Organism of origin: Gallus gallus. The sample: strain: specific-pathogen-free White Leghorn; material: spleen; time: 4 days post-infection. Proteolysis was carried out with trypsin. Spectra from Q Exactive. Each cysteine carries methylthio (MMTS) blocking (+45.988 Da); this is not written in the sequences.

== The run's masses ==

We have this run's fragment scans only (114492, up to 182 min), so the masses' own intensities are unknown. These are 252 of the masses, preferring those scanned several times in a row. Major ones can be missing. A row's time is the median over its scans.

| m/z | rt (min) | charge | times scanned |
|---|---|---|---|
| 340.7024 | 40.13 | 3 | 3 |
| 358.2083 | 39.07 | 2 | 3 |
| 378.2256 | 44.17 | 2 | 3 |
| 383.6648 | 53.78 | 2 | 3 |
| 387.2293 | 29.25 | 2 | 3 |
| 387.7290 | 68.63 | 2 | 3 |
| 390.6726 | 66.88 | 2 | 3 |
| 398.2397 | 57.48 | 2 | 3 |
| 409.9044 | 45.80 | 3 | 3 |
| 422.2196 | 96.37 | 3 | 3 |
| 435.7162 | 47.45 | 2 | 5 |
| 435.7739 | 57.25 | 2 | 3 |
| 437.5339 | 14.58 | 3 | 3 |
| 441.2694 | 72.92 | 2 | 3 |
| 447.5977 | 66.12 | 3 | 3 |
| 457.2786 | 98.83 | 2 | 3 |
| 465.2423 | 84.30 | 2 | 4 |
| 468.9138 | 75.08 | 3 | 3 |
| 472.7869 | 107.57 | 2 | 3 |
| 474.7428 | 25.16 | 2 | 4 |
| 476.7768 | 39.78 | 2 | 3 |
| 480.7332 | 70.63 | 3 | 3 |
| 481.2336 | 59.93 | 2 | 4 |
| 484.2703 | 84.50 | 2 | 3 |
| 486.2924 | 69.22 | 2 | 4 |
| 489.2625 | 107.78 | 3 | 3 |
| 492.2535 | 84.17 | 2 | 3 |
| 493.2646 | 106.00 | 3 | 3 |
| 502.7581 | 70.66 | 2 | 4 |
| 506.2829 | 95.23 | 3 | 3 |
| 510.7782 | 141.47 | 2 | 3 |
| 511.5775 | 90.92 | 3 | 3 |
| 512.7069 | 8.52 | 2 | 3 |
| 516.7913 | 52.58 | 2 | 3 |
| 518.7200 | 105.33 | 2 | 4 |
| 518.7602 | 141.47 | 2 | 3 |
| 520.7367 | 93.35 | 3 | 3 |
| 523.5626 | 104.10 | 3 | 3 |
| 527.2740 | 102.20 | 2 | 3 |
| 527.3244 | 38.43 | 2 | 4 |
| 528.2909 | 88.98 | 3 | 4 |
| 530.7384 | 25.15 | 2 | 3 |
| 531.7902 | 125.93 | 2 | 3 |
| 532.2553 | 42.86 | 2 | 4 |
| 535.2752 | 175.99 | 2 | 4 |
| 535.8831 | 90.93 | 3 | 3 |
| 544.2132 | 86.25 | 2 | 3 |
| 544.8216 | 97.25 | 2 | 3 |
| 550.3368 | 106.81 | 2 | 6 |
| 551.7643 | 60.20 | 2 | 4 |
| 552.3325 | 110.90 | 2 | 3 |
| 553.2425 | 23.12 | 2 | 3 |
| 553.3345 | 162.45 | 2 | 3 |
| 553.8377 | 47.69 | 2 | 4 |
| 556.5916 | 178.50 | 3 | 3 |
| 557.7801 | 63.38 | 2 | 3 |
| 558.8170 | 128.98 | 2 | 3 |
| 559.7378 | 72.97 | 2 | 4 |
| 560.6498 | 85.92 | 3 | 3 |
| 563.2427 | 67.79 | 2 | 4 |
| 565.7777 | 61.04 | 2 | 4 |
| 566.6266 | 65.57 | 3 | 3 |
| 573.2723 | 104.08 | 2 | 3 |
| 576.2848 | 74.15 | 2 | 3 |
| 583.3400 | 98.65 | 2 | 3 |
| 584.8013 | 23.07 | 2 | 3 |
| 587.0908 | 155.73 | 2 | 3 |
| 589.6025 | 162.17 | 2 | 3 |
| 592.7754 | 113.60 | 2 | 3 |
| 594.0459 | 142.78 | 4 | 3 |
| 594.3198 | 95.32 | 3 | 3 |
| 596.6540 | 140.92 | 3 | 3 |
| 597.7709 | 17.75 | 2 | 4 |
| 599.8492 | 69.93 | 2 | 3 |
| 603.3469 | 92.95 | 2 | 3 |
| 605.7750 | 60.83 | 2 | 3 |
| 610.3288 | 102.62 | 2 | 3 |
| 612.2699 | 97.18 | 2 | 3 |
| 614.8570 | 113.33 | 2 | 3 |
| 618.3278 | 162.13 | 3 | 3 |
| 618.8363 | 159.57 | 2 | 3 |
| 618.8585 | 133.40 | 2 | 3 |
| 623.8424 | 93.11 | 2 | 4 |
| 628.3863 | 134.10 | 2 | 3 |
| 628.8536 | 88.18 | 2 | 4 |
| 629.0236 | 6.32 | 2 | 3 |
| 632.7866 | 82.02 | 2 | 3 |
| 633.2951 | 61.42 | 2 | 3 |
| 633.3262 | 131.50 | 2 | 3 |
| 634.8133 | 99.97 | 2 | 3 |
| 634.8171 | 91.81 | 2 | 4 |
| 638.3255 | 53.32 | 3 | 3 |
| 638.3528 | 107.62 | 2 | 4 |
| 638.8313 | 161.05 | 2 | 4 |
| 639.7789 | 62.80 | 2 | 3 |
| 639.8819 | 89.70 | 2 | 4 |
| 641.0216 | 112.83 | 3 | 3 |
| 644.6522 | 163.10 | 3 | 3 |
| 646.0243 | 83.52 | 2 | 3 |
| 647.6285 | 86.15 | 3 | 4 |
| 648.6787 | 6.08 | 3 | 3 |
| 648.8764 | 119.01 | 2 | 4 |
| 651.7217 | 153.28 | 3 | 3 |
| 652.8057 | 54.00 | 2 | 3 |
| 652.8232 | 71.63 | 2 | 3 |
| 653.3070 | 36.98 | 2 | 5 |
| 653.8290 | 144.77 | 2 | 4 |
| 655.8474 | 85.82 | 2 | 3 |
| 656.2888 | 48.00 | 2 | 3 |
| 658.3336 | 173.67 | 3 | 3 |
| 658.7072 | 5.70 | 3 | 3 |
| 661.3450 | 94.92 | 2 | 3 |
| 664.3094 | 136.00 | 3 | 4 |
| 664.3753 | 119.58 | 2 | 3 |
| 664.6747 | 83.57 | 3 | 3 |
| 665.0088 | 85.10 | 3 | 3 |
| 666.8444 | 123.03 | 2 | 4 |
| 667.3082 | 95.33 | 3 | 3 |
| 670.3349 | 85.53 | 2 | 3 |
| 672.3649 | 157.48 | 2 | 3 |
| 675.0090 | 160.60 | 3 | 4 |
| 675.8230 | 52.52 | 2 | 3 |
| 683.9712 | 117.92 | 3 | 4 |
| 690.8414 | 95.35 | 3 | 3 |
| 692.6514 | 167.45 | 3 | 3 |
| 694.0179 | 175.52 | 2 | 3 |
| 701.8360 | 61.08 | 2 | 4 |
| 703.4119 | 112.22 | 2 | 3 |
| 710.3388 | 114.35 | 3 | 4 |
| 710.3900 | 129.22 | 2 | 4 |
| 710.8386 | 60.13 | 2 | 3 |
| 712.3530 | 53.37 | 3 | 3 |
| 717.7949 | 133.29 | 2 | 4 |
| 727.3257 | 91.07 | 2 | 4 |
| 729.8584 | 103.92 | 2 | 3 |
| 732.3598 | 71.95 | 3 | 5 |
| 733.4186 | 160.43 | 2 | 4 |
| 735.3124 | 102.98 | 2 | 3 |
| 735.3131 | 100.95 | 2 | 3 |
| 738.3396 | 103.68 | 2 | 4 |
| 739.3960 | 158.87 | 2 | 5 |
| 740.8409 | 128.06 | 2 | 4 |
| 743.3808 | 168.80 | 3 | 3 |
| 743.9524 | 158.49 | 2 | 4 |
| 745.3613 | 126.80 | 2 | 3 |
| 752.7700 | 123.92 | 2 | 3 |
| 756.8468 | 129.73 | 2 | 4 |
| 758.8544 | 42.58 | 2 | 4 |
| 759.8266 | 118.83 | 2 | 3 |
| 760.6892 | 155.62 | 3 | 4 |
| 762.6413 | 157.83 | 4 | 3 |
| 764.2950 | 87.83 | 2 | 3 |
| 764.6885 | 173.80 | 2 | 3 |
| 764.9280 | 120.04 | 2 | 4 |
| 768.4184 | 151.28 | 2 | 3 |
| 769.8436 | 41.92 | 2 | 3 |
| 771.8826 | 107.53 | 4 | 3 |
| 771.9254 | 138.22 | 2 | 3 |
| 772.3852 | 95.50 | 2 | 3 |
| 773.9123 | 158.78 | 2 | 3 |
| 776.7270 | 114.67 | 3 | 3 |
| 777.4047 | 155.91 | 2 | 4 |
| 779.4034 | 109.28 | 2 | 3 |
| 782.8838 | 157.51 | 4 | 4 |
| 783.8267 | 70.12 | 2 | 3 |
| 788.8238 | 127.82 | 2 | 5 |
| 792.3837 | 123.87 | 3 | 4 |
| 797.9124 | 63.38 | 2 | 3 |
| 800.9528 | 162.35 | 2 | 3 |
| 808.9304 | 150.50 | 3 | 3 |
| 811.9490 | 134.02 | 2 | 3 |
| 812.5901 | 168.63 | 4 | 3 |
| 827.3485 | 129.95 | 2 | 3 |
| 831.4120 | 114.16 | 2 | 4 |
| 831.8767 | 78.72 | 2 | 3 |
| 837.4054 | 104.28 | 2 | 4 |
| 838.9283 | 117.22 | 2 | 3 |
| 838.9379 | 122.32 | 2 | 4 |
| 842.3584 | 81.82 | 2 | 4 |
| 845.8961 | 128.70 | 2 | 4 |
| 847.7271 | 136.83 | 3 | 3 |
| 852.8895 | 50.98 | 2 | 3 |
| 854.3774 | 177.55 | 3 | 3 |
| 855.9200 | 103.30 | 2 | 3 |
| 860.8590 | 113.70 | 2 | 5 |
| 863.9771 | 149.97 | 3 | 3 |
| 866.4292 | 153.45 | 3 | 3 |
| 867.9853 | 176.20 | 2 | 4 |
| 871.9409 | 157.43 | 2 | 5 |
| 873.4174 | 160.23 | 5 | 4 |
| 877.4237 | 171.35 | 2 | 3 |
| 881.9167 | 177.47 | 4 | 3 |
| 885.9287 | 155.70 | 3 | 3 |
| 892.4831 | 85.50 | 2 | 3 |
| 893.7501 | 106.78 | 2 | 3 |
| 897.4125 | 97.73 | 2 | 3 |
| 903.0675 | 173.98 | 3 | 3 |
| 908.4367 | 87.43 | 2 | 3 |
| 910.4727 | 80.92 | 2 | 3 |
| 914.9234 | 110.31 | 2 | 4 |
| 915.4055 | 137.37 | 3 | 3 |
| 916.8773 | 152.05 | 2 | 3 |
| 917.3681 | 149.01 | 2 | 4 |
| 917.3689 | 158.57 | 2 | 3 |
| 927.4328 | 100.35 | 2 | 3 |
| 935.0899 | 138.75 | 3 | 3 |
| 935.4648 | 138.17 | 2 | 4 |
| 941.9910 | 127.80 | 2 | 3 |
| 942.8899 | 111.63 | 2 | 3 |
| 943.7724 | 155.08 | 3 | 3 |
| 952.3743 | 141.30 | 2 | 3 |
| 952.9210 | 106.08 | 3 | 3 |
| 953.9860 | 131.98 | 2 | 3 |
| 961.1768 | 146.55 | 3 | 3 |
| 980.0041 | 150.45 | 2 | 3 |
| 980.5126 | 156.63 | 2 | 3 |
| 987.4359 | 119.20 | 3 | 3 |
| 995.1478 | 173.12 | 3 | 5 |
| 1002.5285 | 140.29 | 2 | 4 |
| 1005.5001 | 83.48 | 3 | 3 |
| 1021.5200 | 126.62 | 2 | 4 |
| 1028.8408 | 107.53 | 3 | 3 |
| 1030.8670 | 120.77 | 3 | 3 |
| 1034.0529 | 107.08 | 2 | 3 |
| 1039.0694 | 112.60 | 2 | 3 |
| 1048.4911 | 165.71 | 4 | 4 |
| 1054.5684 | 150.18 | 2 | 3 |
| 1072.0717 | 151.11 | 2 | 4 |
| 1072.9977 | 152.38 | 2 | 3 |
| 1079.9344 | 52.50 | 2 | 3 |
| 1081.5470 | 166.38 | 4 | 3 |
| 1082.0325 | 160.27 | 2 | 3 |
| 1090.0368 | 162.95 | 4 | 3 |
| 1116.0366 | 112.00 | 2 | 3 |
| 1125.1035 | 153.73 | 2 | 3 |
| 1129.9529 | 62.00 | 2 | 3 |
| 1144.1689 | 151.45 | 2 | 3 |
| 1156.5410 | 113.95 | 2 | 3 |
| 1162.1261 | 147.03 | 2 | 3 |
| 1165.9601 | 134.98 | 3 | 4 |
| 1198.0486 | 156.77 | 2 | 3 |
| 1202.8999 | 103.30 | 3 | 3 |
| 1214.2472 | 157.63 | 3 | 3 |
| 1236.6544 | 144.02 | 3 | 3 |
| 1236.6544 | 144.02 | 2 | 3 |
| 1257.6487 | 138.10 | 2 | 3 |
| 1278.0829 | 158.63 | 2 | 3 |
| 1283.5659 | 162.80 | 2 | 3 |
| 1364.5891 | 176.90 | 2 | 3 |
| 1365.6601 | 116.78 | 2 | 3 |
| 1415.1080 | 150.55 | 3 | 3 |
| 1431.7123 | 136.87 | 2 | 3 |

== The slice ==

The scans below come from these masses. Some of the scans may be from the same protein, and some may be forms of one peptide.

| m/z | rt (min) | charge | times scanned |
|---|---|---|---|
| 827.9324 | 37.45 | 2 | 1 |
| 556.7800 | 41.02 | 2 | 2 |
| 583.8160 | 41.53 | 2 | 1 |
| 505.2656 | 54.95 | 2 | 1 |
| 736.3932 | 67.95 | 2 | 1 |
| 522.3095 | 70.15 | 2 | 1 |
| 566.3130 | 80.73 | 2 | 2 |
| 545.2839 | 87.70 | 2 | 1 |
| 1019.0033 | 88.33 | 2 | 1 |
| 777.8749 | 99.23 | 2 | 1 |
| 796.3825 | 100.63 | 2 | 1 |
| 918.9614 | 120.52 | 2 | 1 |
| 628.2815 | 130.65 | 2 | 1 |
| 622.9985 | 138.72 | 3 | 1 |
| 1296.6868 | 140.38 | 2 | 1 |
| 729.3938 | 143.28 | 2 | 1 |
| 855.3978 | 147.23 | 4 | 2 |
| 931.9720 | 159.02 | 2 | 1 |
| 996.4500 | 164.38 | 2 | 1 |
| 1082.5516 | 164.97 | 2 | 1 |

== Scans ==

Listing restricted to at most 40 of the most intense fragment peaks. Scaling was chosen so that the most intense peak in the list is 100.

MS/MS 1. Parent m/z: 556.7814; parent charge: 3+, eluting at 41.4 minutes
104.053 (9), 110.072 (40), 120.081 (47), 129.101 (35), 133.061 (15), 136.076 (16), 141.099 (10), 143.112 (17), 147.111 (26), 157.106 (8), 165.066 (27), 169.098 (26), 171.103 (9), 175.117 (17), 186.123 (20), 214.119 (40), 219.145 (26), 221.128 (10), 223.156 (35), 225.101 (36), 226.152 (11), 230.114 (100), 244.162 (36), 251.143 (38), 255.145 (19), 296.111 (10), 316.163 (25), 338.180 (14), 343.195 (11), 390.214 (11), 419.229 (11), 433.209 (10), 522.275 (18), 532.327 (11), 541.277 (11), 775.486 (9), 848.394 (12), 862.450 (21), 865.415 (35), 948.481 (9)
Assignments: none made
Sequences that fit: unidentified

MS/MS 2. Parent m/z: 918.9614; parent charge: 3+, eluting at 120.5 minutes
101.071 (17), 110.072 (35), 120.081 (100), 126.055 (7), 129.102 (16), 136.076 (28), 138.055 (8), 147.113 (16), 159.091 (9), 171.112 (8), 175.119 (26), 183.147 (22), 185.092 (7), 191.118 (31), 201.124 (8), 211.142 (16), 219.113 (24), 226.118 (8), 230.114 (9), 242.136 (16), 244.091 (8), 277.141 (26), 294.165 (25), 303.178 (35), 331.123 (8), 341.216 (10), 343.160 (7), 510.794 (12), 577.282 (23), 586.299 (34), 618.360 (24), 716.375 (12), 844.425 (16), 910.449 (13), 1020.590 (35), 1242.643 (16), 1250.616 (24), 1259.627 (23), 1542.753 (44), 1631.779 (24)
Assignments: none made
Sequences that fit: unassigned

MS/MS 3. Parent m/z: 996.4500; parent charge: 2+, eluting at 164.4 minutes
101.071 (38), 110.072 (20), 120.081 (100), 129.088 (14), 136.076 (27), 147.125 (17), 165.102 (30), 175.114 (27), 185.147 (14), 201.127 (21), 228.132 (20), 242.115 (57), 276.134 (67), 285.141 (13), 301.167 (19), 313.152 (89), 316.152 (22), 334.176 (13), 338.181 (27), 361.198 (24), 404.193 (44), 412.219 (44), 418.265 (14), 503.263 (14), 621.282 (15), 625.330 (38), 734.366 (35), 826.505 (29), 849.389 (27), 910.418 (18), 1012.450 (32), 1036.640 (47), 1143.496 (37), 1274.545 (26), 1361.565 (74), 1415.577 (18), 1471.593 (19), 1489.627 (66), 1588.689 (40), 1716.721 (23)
Assignments:
mz,ion
101.07,imm. Q
120.08,imm. F
136.08,imm. Y
228.13,internal QV
276.13,b2
361.20,y2
404.19,b3
503.26,b4
621.28,y4
734.37,y5
849.39,b7
1012.45,y7
1143.50,b9
1274.55,y9
1361.57,y10
1489.63,y11
1588.69,y12
Sequences that fit:
1. FQQVQSMMYDLMEWR [probable]

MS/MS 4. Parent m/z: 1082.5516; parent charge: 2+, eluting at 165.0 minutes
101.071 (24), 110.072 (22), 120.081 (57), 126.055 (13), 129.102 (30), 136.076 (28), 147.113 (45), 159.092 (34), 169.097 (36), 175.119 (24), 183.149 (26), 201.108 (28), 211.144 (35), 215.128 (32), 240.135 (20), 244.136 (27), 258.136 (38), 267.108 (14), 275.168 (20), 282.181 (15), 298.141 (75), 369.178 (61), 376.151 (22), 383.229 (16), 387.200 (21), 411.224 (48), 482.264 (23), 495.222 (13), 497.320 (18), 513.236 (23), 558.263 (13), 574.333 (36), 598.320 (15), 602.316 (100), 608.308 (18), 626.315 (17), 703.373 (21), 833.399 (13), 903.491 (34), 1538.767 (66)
Assignments:
mz,ion
101.07,imm. Q
120.08,imm. F
129.10,y1-H2O
136.08,imm. Y
147.11,y1
159.09,imm. W
169.10,internal PA
183.15,a2
211.14,b2
275.17,y2
282.18,b3
298.14,internal PAE
369.18,internal PAEA
376.15,internal PYD
383.23,a4
411.22,b4
482.26,b5
574.33,y4
598.32,a7
608.31,b7-H2O
626.32,b7
703.37,y5
833.40,y14-NH3++
903.49,y7
1538.77,y12
Sequences that fit:
1. LPAEAGSPYDFISLEWLQK [confident]

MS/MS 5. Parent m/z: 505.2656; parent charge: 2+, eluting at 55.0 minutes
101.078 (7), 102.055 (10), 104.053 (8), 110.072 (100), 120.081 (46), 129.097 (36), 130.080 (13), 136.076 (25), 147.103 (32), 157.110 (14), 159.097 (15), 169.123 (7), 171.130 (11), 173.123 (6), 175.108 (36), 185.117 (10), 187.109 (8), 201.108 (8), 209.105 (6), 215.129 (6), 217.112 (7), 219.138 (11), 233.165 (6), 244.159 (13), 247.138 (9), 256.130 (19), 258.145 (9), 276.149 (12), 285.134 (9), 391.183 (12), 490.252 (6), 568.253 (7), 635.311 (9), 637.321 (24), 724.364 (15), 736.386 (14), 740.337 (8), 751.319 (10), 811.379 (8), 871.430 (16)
Assignments:
mz,ion
102.06,imm. E
120.08,imm. F
256.13,b3-H2O
258.15,y2-H2O
391.18,y3
490.25,y4
637.32,y5
736.39,y6
Sequences that fit:
1. SSVVFVDEK [probable]

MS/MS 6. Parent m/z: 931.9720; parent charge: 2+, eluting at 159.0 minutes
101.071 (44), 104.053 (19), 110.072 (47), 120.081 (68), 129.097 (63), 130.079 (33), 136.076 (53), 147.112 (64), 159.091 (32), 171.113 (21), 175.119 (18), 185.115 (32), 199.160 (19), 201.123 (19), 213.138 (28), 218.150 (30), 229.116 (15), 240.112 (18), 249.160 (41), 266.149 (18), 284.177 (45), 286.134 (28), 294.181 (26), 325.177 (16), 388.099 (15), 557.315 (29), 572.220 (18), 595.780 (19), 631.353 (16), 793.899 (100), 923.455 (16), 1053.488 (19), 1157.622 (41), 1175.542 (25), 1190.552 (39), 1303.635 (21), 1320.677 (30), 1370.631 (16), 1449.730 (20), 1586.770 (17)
Assignments:
mz,ion
104.05,imm. M
110.07,imm. H
120.08,imm. F
136.08,imm. Y
147.11,y1
201.12,y2-NH3
218.15,y2
229.12,internal VE
249.16,a2
595.78,y10++
793.90,y14++
923.46,precursor-NH3++
1053.49,y9
1190.55,y10
1303.64,y11
Sequences that fit:
1. YIPSVLHDVEMVFDAK [probable]

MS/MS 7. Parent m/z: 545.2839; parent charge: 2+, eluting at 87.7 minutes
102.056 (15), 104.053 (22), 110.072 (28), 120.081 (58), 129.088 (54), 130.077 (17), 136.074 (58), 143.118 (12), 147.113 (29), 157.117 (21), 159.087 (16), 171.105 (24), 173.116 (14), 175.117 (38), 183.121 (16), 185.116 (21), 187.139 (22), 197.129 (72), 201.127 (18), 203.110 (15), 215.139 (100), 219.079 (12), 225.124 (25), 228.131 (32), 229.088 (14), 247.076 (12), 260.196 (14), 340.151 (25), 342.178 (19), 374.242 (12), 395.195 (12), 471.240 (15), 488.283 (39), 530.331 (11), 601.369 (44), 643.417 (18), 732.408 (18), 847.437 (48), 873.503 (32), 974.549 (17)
Assignments:
mz,ion
102.06,a1
104.05,imm. M
147.11,y1
215.14,a2
225.12,b2-H2O
260.20,y2
340.15,b3-H2O
342.18,internal LNN
374.24,y3
488.28,y4
601.37,y5
732.41,y6
847.44,y7
Sequences that fit:
1. EIDMLNNLK [confident]

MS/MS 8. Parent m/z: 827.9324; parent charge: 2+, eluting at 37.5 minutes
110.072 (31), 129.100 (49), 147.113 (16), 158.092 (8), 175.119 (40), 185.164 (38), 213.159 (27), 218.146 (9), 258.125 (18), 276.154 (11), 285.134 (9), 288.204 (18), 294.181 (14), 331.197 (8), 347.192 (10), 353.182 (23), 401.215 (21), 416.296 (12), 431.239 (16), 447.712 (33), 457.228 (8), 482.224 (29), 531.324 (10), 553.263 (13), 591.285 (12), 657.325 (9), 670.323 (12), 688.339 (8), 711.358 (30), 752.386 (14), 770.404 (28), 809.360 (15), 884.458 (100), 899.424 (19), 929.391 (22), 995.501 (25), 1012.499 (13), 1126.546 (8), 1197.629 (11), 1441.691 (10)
Assignments:
mz,ion
110.07,imm. H
129.10,y1-H2O
147.11,y1
185.16,a2
213.16,b2
285.13,internal HF
294.18,y2
431.24,y3
457.23,b4
591.29,internal PVEQH
670.32,y5-H2O
688.34,y5
752.39,b7-H2O
770.40,b7
884.46,y7
995.50,y8-NH3
1197.63,y10
1441.69,y12
Sequences that fit:
1. VLEDGKQPVEQHFK picked at isotope +1 [confident]

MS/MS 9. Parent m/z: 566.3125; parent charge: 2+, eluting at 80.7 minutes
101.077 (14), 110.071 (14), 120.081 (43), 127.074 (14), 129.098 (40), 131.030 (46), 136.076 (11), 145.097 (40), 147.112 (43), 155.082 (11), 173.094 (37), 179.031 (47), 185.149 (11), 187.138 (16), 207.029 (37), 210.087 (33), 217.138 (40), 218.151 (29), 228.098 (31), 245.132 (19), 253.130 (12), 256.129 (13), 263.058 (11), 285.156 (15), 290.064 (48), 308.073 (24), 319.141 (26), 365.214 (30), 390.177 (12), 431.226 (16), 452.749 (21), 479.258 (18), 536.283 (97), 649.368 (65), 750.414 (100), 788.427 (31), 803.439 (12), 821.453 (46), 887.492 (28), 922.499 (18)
Assignments:
mz,ion
217.14,a2
245.13,b2
788.43,y7
887.49,y8
Sequences that fit:
1. MLVGDVIQTR [possible]
Another precursor seems to contribute: GCTATLGNFAK, charge 2, m/z 564.76; its peaks: y1 147.11, y2 218.15, b3 308.07, y4 479.26, y5 536.28, y6 649.37, y7 750.41, y8 821.45, y9 922.50

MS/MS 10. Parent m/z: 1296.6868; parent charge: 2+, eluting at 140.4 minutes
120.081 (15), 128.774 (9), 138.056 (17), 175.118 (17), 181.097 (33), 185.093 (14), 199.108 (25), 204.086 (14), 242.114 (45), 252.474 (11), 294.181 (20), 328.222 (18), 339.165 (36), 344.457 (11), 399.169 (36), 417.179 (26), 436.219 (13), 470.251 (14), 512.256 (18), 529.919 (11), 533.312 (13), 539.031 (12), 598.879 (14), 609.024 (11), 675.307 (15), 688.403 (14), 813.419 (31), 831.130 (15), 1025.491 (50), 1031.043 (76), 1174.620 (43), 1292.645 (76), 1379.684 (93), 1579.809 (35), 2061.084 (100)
Assignments:
mz,ion
175.12,y1
181.10,internal PT-H2O
185.09,internal SP
199.11,internal PT
328.22,internal LTL
399.17,b4-H2O
417.18,b4
470.25,y4
512.26,b5-H2O
813.42,y7
1025.49,y9
1031.04,y20++
1292.65,y12
1379.68,y13
1579.81,y15
2061.08,y20
Sequences that fit:
1. SMPTIPGLTLSISPVAPDETIASHR picked at isotope +2 [probable]

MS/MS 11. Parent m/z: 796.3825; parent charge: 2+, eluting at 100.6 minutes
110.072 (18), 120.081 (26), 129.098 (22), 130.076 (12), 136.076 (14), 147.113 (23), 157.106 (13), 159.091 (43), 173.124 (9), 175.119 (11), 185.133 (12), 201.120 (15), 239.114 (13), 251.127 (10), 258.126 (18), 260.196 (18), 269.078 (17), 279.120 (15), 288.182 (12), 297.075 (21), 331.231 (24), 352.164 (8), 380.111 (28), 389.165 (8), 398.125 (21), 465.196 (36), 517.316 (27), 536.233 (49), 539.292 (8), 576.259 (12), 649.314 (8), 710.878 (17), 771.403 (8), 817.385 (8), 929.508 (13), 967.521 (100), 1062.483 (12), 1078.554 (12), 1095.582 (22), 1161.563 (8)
Assignments:
mz,ion
120.08,imm. F
175.12,y1
269.08,a2
297.08,b2
380.11,b3-H2O
398.13,b3
539.29,y9-H2O++
771.40,y6
967.52,y8
1078.55,y9-NH3
1095.58,y9
Sequences that fit:
1. CFTVQPVLEEQPR [confident]

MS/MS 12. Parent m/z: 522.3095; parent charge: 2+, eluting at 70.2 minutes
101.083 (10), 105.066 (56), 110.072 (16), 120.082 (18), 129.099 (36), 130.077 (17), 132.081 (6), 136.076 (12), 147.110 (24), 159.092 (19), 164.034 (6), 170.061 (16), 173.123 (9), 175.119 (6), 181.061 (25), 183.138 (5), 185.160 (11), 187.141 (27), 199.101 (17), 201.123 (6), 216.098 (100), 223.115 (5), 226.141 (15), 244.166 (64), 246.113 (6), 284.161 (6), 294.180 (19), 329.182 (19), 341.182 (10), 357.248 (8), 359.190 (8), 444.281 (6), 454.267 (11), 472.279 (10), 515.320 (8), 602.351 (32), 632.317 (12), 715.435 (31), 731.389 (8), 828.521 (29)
Assignments:
mz,ion
201.12,internal LS
216.10,b2
244.17,y2
329.18,b3
357.25,y3
359.19,internal LSGT
515.32,y5
602.35,y6
715.44,y7
828.52,y8
Sequences that fit:
1. SQLLSGTLPK [confident]

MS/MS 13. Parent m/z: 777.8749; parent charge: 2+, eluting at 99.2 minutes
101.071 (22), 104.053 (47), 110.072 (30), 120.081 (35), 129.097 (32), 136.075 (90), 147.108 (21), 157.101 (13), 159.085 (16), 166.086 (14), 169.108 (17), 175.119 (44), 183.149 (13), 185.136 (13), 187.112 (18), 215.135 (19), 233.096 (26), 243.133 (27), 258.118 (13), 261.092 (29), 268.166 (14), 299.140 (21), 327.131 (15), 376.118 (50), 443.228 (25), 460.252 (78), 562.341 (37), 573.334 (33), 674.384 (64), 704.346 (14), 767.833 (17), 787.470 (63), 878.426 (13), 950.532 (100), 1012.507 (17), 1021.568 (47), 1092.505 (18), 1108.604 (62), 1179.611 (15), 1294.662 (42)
Assignments:
mz,ion
104.05,imm. M
136.08,imm. Y
175.12,y1
233.10,a2
261.09,b2
376.12,b3
443.23,y4-NH3
460.25,y4
573.33,y5
674.38,y6
787.47,y7
950.53,y8
1021.57,y9
1108.60,y10
1294.66,y12
Sequences that fit:
1. MEDASAYLTLPSTR [confident]

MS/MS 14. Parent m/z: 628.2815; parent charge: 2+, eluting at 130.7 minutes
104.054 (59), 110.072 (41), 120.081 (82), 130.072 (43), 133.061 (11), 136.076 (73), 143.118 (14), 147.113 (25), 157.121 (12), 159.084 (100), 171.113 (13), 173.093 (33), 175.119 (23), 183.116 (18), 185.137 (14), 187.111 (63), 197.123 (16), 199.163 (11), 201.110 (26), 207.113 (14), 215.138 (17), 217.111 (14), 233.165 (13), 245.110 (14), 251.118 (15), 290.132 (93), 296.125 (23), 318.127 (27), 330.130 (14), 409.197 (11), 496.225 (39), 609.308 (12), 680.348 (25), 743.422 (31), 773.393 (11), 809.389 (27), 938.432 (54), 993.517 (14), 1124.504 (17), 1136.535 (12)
Assignments:
mz,ion
104.05,imm. M
147.11,y1
290.13,a2
318.13,b2
330.13,internal EEA
409.20,y3
496.23,y4
609.31,y5
680.35,y6
809.39,y7
938.43,y8
1124.50,y9
Sequences that fit:
1. MWEEAISLCK [confident]

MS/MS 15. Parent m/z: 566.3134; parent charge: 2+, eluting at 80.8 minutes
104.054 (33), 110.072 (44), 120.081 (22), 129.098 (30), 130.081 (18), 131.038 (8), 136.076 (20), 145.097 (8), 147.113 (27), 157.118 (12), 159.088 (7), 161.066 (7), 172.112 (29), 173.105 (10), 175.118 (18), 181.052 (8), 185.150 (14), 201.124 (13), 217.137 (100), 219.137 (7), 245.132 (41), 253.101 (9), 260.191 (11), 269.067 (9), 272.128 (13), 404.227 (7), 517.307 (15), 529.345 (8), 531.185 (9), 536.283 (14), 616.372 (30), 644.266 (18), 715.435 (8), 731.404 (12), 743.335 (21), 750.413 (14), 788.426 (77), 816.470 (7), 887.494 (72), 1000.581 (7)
Assignments:
mz,ion
104.05,imm. M
175.12,y1
217.14,a2
245.13,b2
404.23,y3
517.31,y4
616.37,y5
731.40,y6
788.43,y7
887.49,y8
1000.58,y9
Sequences that fit:
1. MLVGDVIQTR [confident]

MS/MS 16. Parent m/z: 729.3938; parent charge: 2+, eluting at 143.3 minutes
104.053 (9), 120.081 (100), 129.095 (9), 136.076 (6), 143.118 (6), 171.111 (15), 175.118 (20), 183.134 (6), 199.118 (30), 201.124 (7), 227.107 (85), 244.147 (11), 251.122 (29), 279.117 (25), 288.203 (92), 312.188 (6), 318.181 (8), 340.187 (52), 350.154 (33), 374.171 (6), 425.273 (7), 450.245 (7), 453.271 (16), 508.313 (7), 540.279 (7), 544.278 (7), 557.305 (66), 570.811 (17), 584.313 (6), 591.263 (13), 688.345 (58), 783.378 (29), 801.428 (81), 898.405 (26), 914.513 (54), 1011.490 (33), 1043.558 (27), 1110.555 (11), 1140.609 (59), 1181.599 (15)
Assignments:
mz,ion
104.05,imm. M
120.08,imm. F
143.12,a2
171.11,b2
175.12,y1
288.20,y2
318.18,b3
340.19,internal PEI
374.17,internal FPE
453.27,internal PEII
540.28,y5-NH3
544.28,b5
557.31,y5
570.81,y10++
584.31,internal PEIIM
688.35,y6
801.43,y7
914.51,y8
1043.56,y9
1140.61,y10
Sequences that fit:
1. LGFPEIIMPGDIR [confident]
Another precursor seems to contribute: MFAVIDGFEGFAR, charge 2, m/z 730.36; its peaks: b2 279.12, b3 350.15, y4 450.25, y7 783.38, y8 898.41, y9 1011.49, y10 1110.56, y11 1181.60

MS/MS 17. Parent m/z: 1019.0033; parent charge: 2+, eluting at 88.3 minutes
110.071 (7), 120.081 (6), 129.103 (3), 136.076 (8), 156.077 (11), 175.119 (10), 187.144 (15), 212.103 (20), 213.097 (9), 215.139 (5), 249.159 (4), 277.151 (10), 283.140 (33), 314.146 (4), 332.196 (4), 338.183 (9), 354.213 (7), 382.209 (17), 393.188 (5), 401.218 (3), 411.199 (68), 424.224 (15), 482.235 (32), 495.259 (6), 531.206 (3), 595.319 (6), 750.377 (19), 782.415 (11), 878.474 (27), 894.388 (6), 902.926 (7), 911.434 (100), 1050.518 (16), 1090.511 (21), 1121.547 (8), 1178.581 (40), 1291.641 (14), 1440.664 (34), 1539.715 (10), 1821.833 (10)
Assignments:
mz,ion
136.08,imm. Y
175.12,y1
187.14,a2
212.10,internal PN
215.14,b2
283.14,internal PNA
338.18,y2
382.21,internal PNAV
531.21,internal PNAVC
750.38,y6
878.47,y7
902.93,y17-NH3++
911.43,y17++
1050.52,y9
1121.55,y10
1178.58,y11
1440.66,y13
1539.72,y14
1821.83,y17
Sequences that fit:
1. TIPNAVCLGAGDKPVSEYR picked at isotope +1 [confident]

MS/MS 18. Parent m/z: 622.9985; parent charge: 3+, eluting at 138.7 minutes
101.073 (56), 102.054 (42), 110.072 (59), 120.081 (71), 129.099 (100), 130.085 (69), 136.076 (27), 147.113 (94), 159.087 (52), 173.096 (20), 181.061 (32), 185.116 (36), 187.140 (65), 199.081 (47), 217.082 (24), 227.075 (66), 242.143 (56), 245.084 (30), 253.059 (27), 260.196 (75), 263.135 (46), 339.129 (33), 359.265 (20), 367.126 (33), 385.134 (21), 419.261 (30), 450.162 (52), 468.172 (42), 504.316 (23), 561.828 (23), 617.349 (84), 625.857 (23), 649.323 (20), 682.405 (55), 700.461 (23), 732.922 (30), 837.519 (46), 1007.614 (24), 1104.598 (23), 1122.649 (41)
Assignments:
mz,ion
102.05,a1
110.07,imm. H
130.09,y1-NH3
147.11,y1
217.08,a2
260.20,y2
359.27,y3
385.13,b4-H2O
419.26,y7++
504.32,y9++
561.83,y10++
617.35,y11-NH3++
625.86,y11++
682.41,y12++
700.46,y6
732.92,y13++
837.52,y7
1007.61,y9
1122.65,y10
Sequences that fit:
1. EDGTTLQDGIHDLLVLK [confident]

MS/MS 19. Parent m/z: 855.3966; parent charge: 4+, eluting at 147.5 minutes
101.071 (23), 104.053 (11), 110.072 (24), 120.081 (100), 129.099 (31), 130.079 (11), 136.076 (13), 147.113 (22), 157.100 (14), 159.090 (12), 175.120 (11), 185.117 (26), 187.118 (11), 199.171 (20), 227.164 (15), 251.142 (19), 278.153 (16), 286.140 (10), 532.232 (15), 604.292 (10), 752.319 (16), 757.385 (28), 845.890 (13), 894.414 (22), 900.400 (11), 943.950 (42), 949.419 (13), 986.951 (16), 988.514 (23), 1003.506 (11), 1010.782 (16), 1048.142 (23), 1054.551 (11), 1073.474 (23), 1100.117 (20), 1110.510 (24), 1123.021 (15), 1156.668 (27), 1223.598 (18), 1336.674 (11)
Assignments: none made
Sequences that fit: not identified

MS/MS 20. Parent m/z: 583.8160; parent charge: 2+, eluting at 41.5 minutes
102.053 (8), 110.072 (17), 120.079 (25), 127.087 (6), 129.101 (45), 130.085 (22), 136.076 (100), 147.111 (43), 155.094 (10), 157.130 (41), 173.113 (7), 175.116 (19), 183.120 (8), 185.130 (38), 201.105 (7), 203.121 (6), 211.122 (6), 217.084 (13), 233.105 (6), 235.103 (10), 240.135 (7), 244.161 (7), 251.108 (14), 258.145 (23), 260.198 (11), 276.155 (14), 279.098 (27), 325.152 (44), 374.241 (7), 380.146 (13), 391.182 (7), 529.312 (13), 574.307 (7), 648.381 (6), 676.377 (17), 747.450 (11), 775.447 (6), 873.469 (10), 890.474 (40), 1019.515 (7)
Assignments:
mz,ion
102.05,imm. E
120.08,imm. F
129.10,y1-H2O
130.09,y1-NH3
147.11,y1
258.15,y2-H2O
276.16,y2
391.18,y3
529.31,b5
574.31,precursor-H2O++
648.38,a6
676.38,b6
747.45,a7
775.45,b7
890.47,b8
1019.52,b9
Sequences that fit:
1. RSSVVFVDEK picked at isotope +1 [confident]

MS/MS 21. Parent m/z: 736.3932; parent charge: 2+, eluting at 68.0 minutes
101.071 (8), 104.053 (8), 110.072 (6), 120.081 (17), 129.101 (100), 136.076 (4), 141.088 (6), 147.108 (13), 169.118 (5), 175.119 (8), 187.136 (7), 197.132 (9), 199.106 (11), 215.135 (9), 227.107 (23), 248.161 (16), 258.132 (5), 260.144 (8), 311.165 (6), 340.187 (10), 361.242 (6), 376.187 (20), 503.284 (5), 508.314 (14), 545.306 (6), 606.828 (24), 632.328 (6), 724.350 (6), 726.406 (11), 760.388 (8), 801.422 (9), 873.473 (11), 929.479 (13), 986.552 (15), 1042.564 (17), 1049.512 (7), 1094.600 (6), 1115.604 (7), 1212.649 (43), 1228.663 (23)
Assignments:
mz,ion
101.07,imm. Q
104.05,imm. M
129.10,y1-H2O
260.14,b2
340.19,internal PEL
503.28,y4
606.83,y10++
632.33,y5
760.39,y6
873.47,y7
986.55,y8
1115.60,y9
1212.65,y10
Sequences that fit:
1. MKPELLQENLEK [confident]
Another precursor seems to contribute: QISVLQQQAVEAR, charge 2, m/z 735.41; its peaks: y1 175.12, y5 545.31, y7 801.42, y8 929.48, y9 1042.56, y11 1228.66

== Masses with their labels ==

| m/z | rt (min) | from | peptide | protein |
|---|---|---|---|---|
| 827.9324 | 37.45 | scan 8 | VLEDGKQPVEQHFK picked at isotope +1 | DOCK2 |
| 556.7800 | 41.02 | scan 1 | not assigned | - |
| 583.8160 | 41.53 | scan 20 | RSSVVFVDEK picked at isotope +1 | DOCK2 |
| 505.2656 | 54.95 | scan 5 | SSVVFVDEK | DOCK2 |
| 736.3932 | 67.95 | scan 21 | MKPELLQENLEK | DOCK2 |
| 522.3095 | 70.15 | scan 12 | SQLLSGTLPK | DOCK2 |
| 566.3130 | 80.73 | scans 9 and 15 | MLVGDVIQTR | DOCK2 |
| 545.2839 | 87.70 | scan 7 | EIDMLNNLK | DOCK2 |
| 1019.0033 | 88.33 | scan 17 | TIPNAVCLGAGDKPVSEYR picked at isotope +1 | DOCK2 |
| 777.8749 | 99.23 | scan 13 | MEDASAYLTLPSTR | DOCK2 |
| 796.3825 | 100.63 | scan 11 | CFTVQPVLEEQPR | DOCK2 |
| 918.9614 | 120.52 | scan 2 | not assigned | - |
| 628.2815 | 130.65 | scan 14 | MWEEAISLCK | DOCK2 |
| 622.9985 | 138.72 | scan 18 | EDGTTLQDGIHDLLVLK | DOCK2 |
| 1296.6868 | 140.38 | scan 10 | SMPTIPGLTLSISPVAPDETIASHR picked at isotope +2 | DOCK2 |
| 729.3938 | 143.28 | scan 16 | LGFPEIIMPGDIR | DOCK2 |
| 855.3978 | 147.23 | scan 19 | not assigned | - |
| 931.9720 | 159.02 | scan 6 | YIPSVLHDVEMVFDAK | DOCK2 |
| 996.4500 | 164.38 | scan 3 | FQQVQSMMYDLMEWR | DOCK2 |
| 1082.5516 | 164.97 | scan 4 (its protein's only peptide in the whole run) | LPAEAGSPYDFISLEWLQK | USP48 (rests on one peptide) |

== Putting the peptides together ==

- Scans 3, 5, 6, 7, 8, 10, 11, 12, 13, 14, 15, 16, 17, 18, 20 and 21: 16 peptides of Dedicator of cytokinesis 2 (DOCK2, A0A8V0Y6F6). These scans cover residues 127-151, 282-290, 398-407, 424-436, 472-490, 550-566, 572-585, 638-649, 811-826, 1304-1313, 1419-1431, 1715-1724, 1771-1795 and 1829-1842 of its 1848 residues. Scan 9 may belong here too.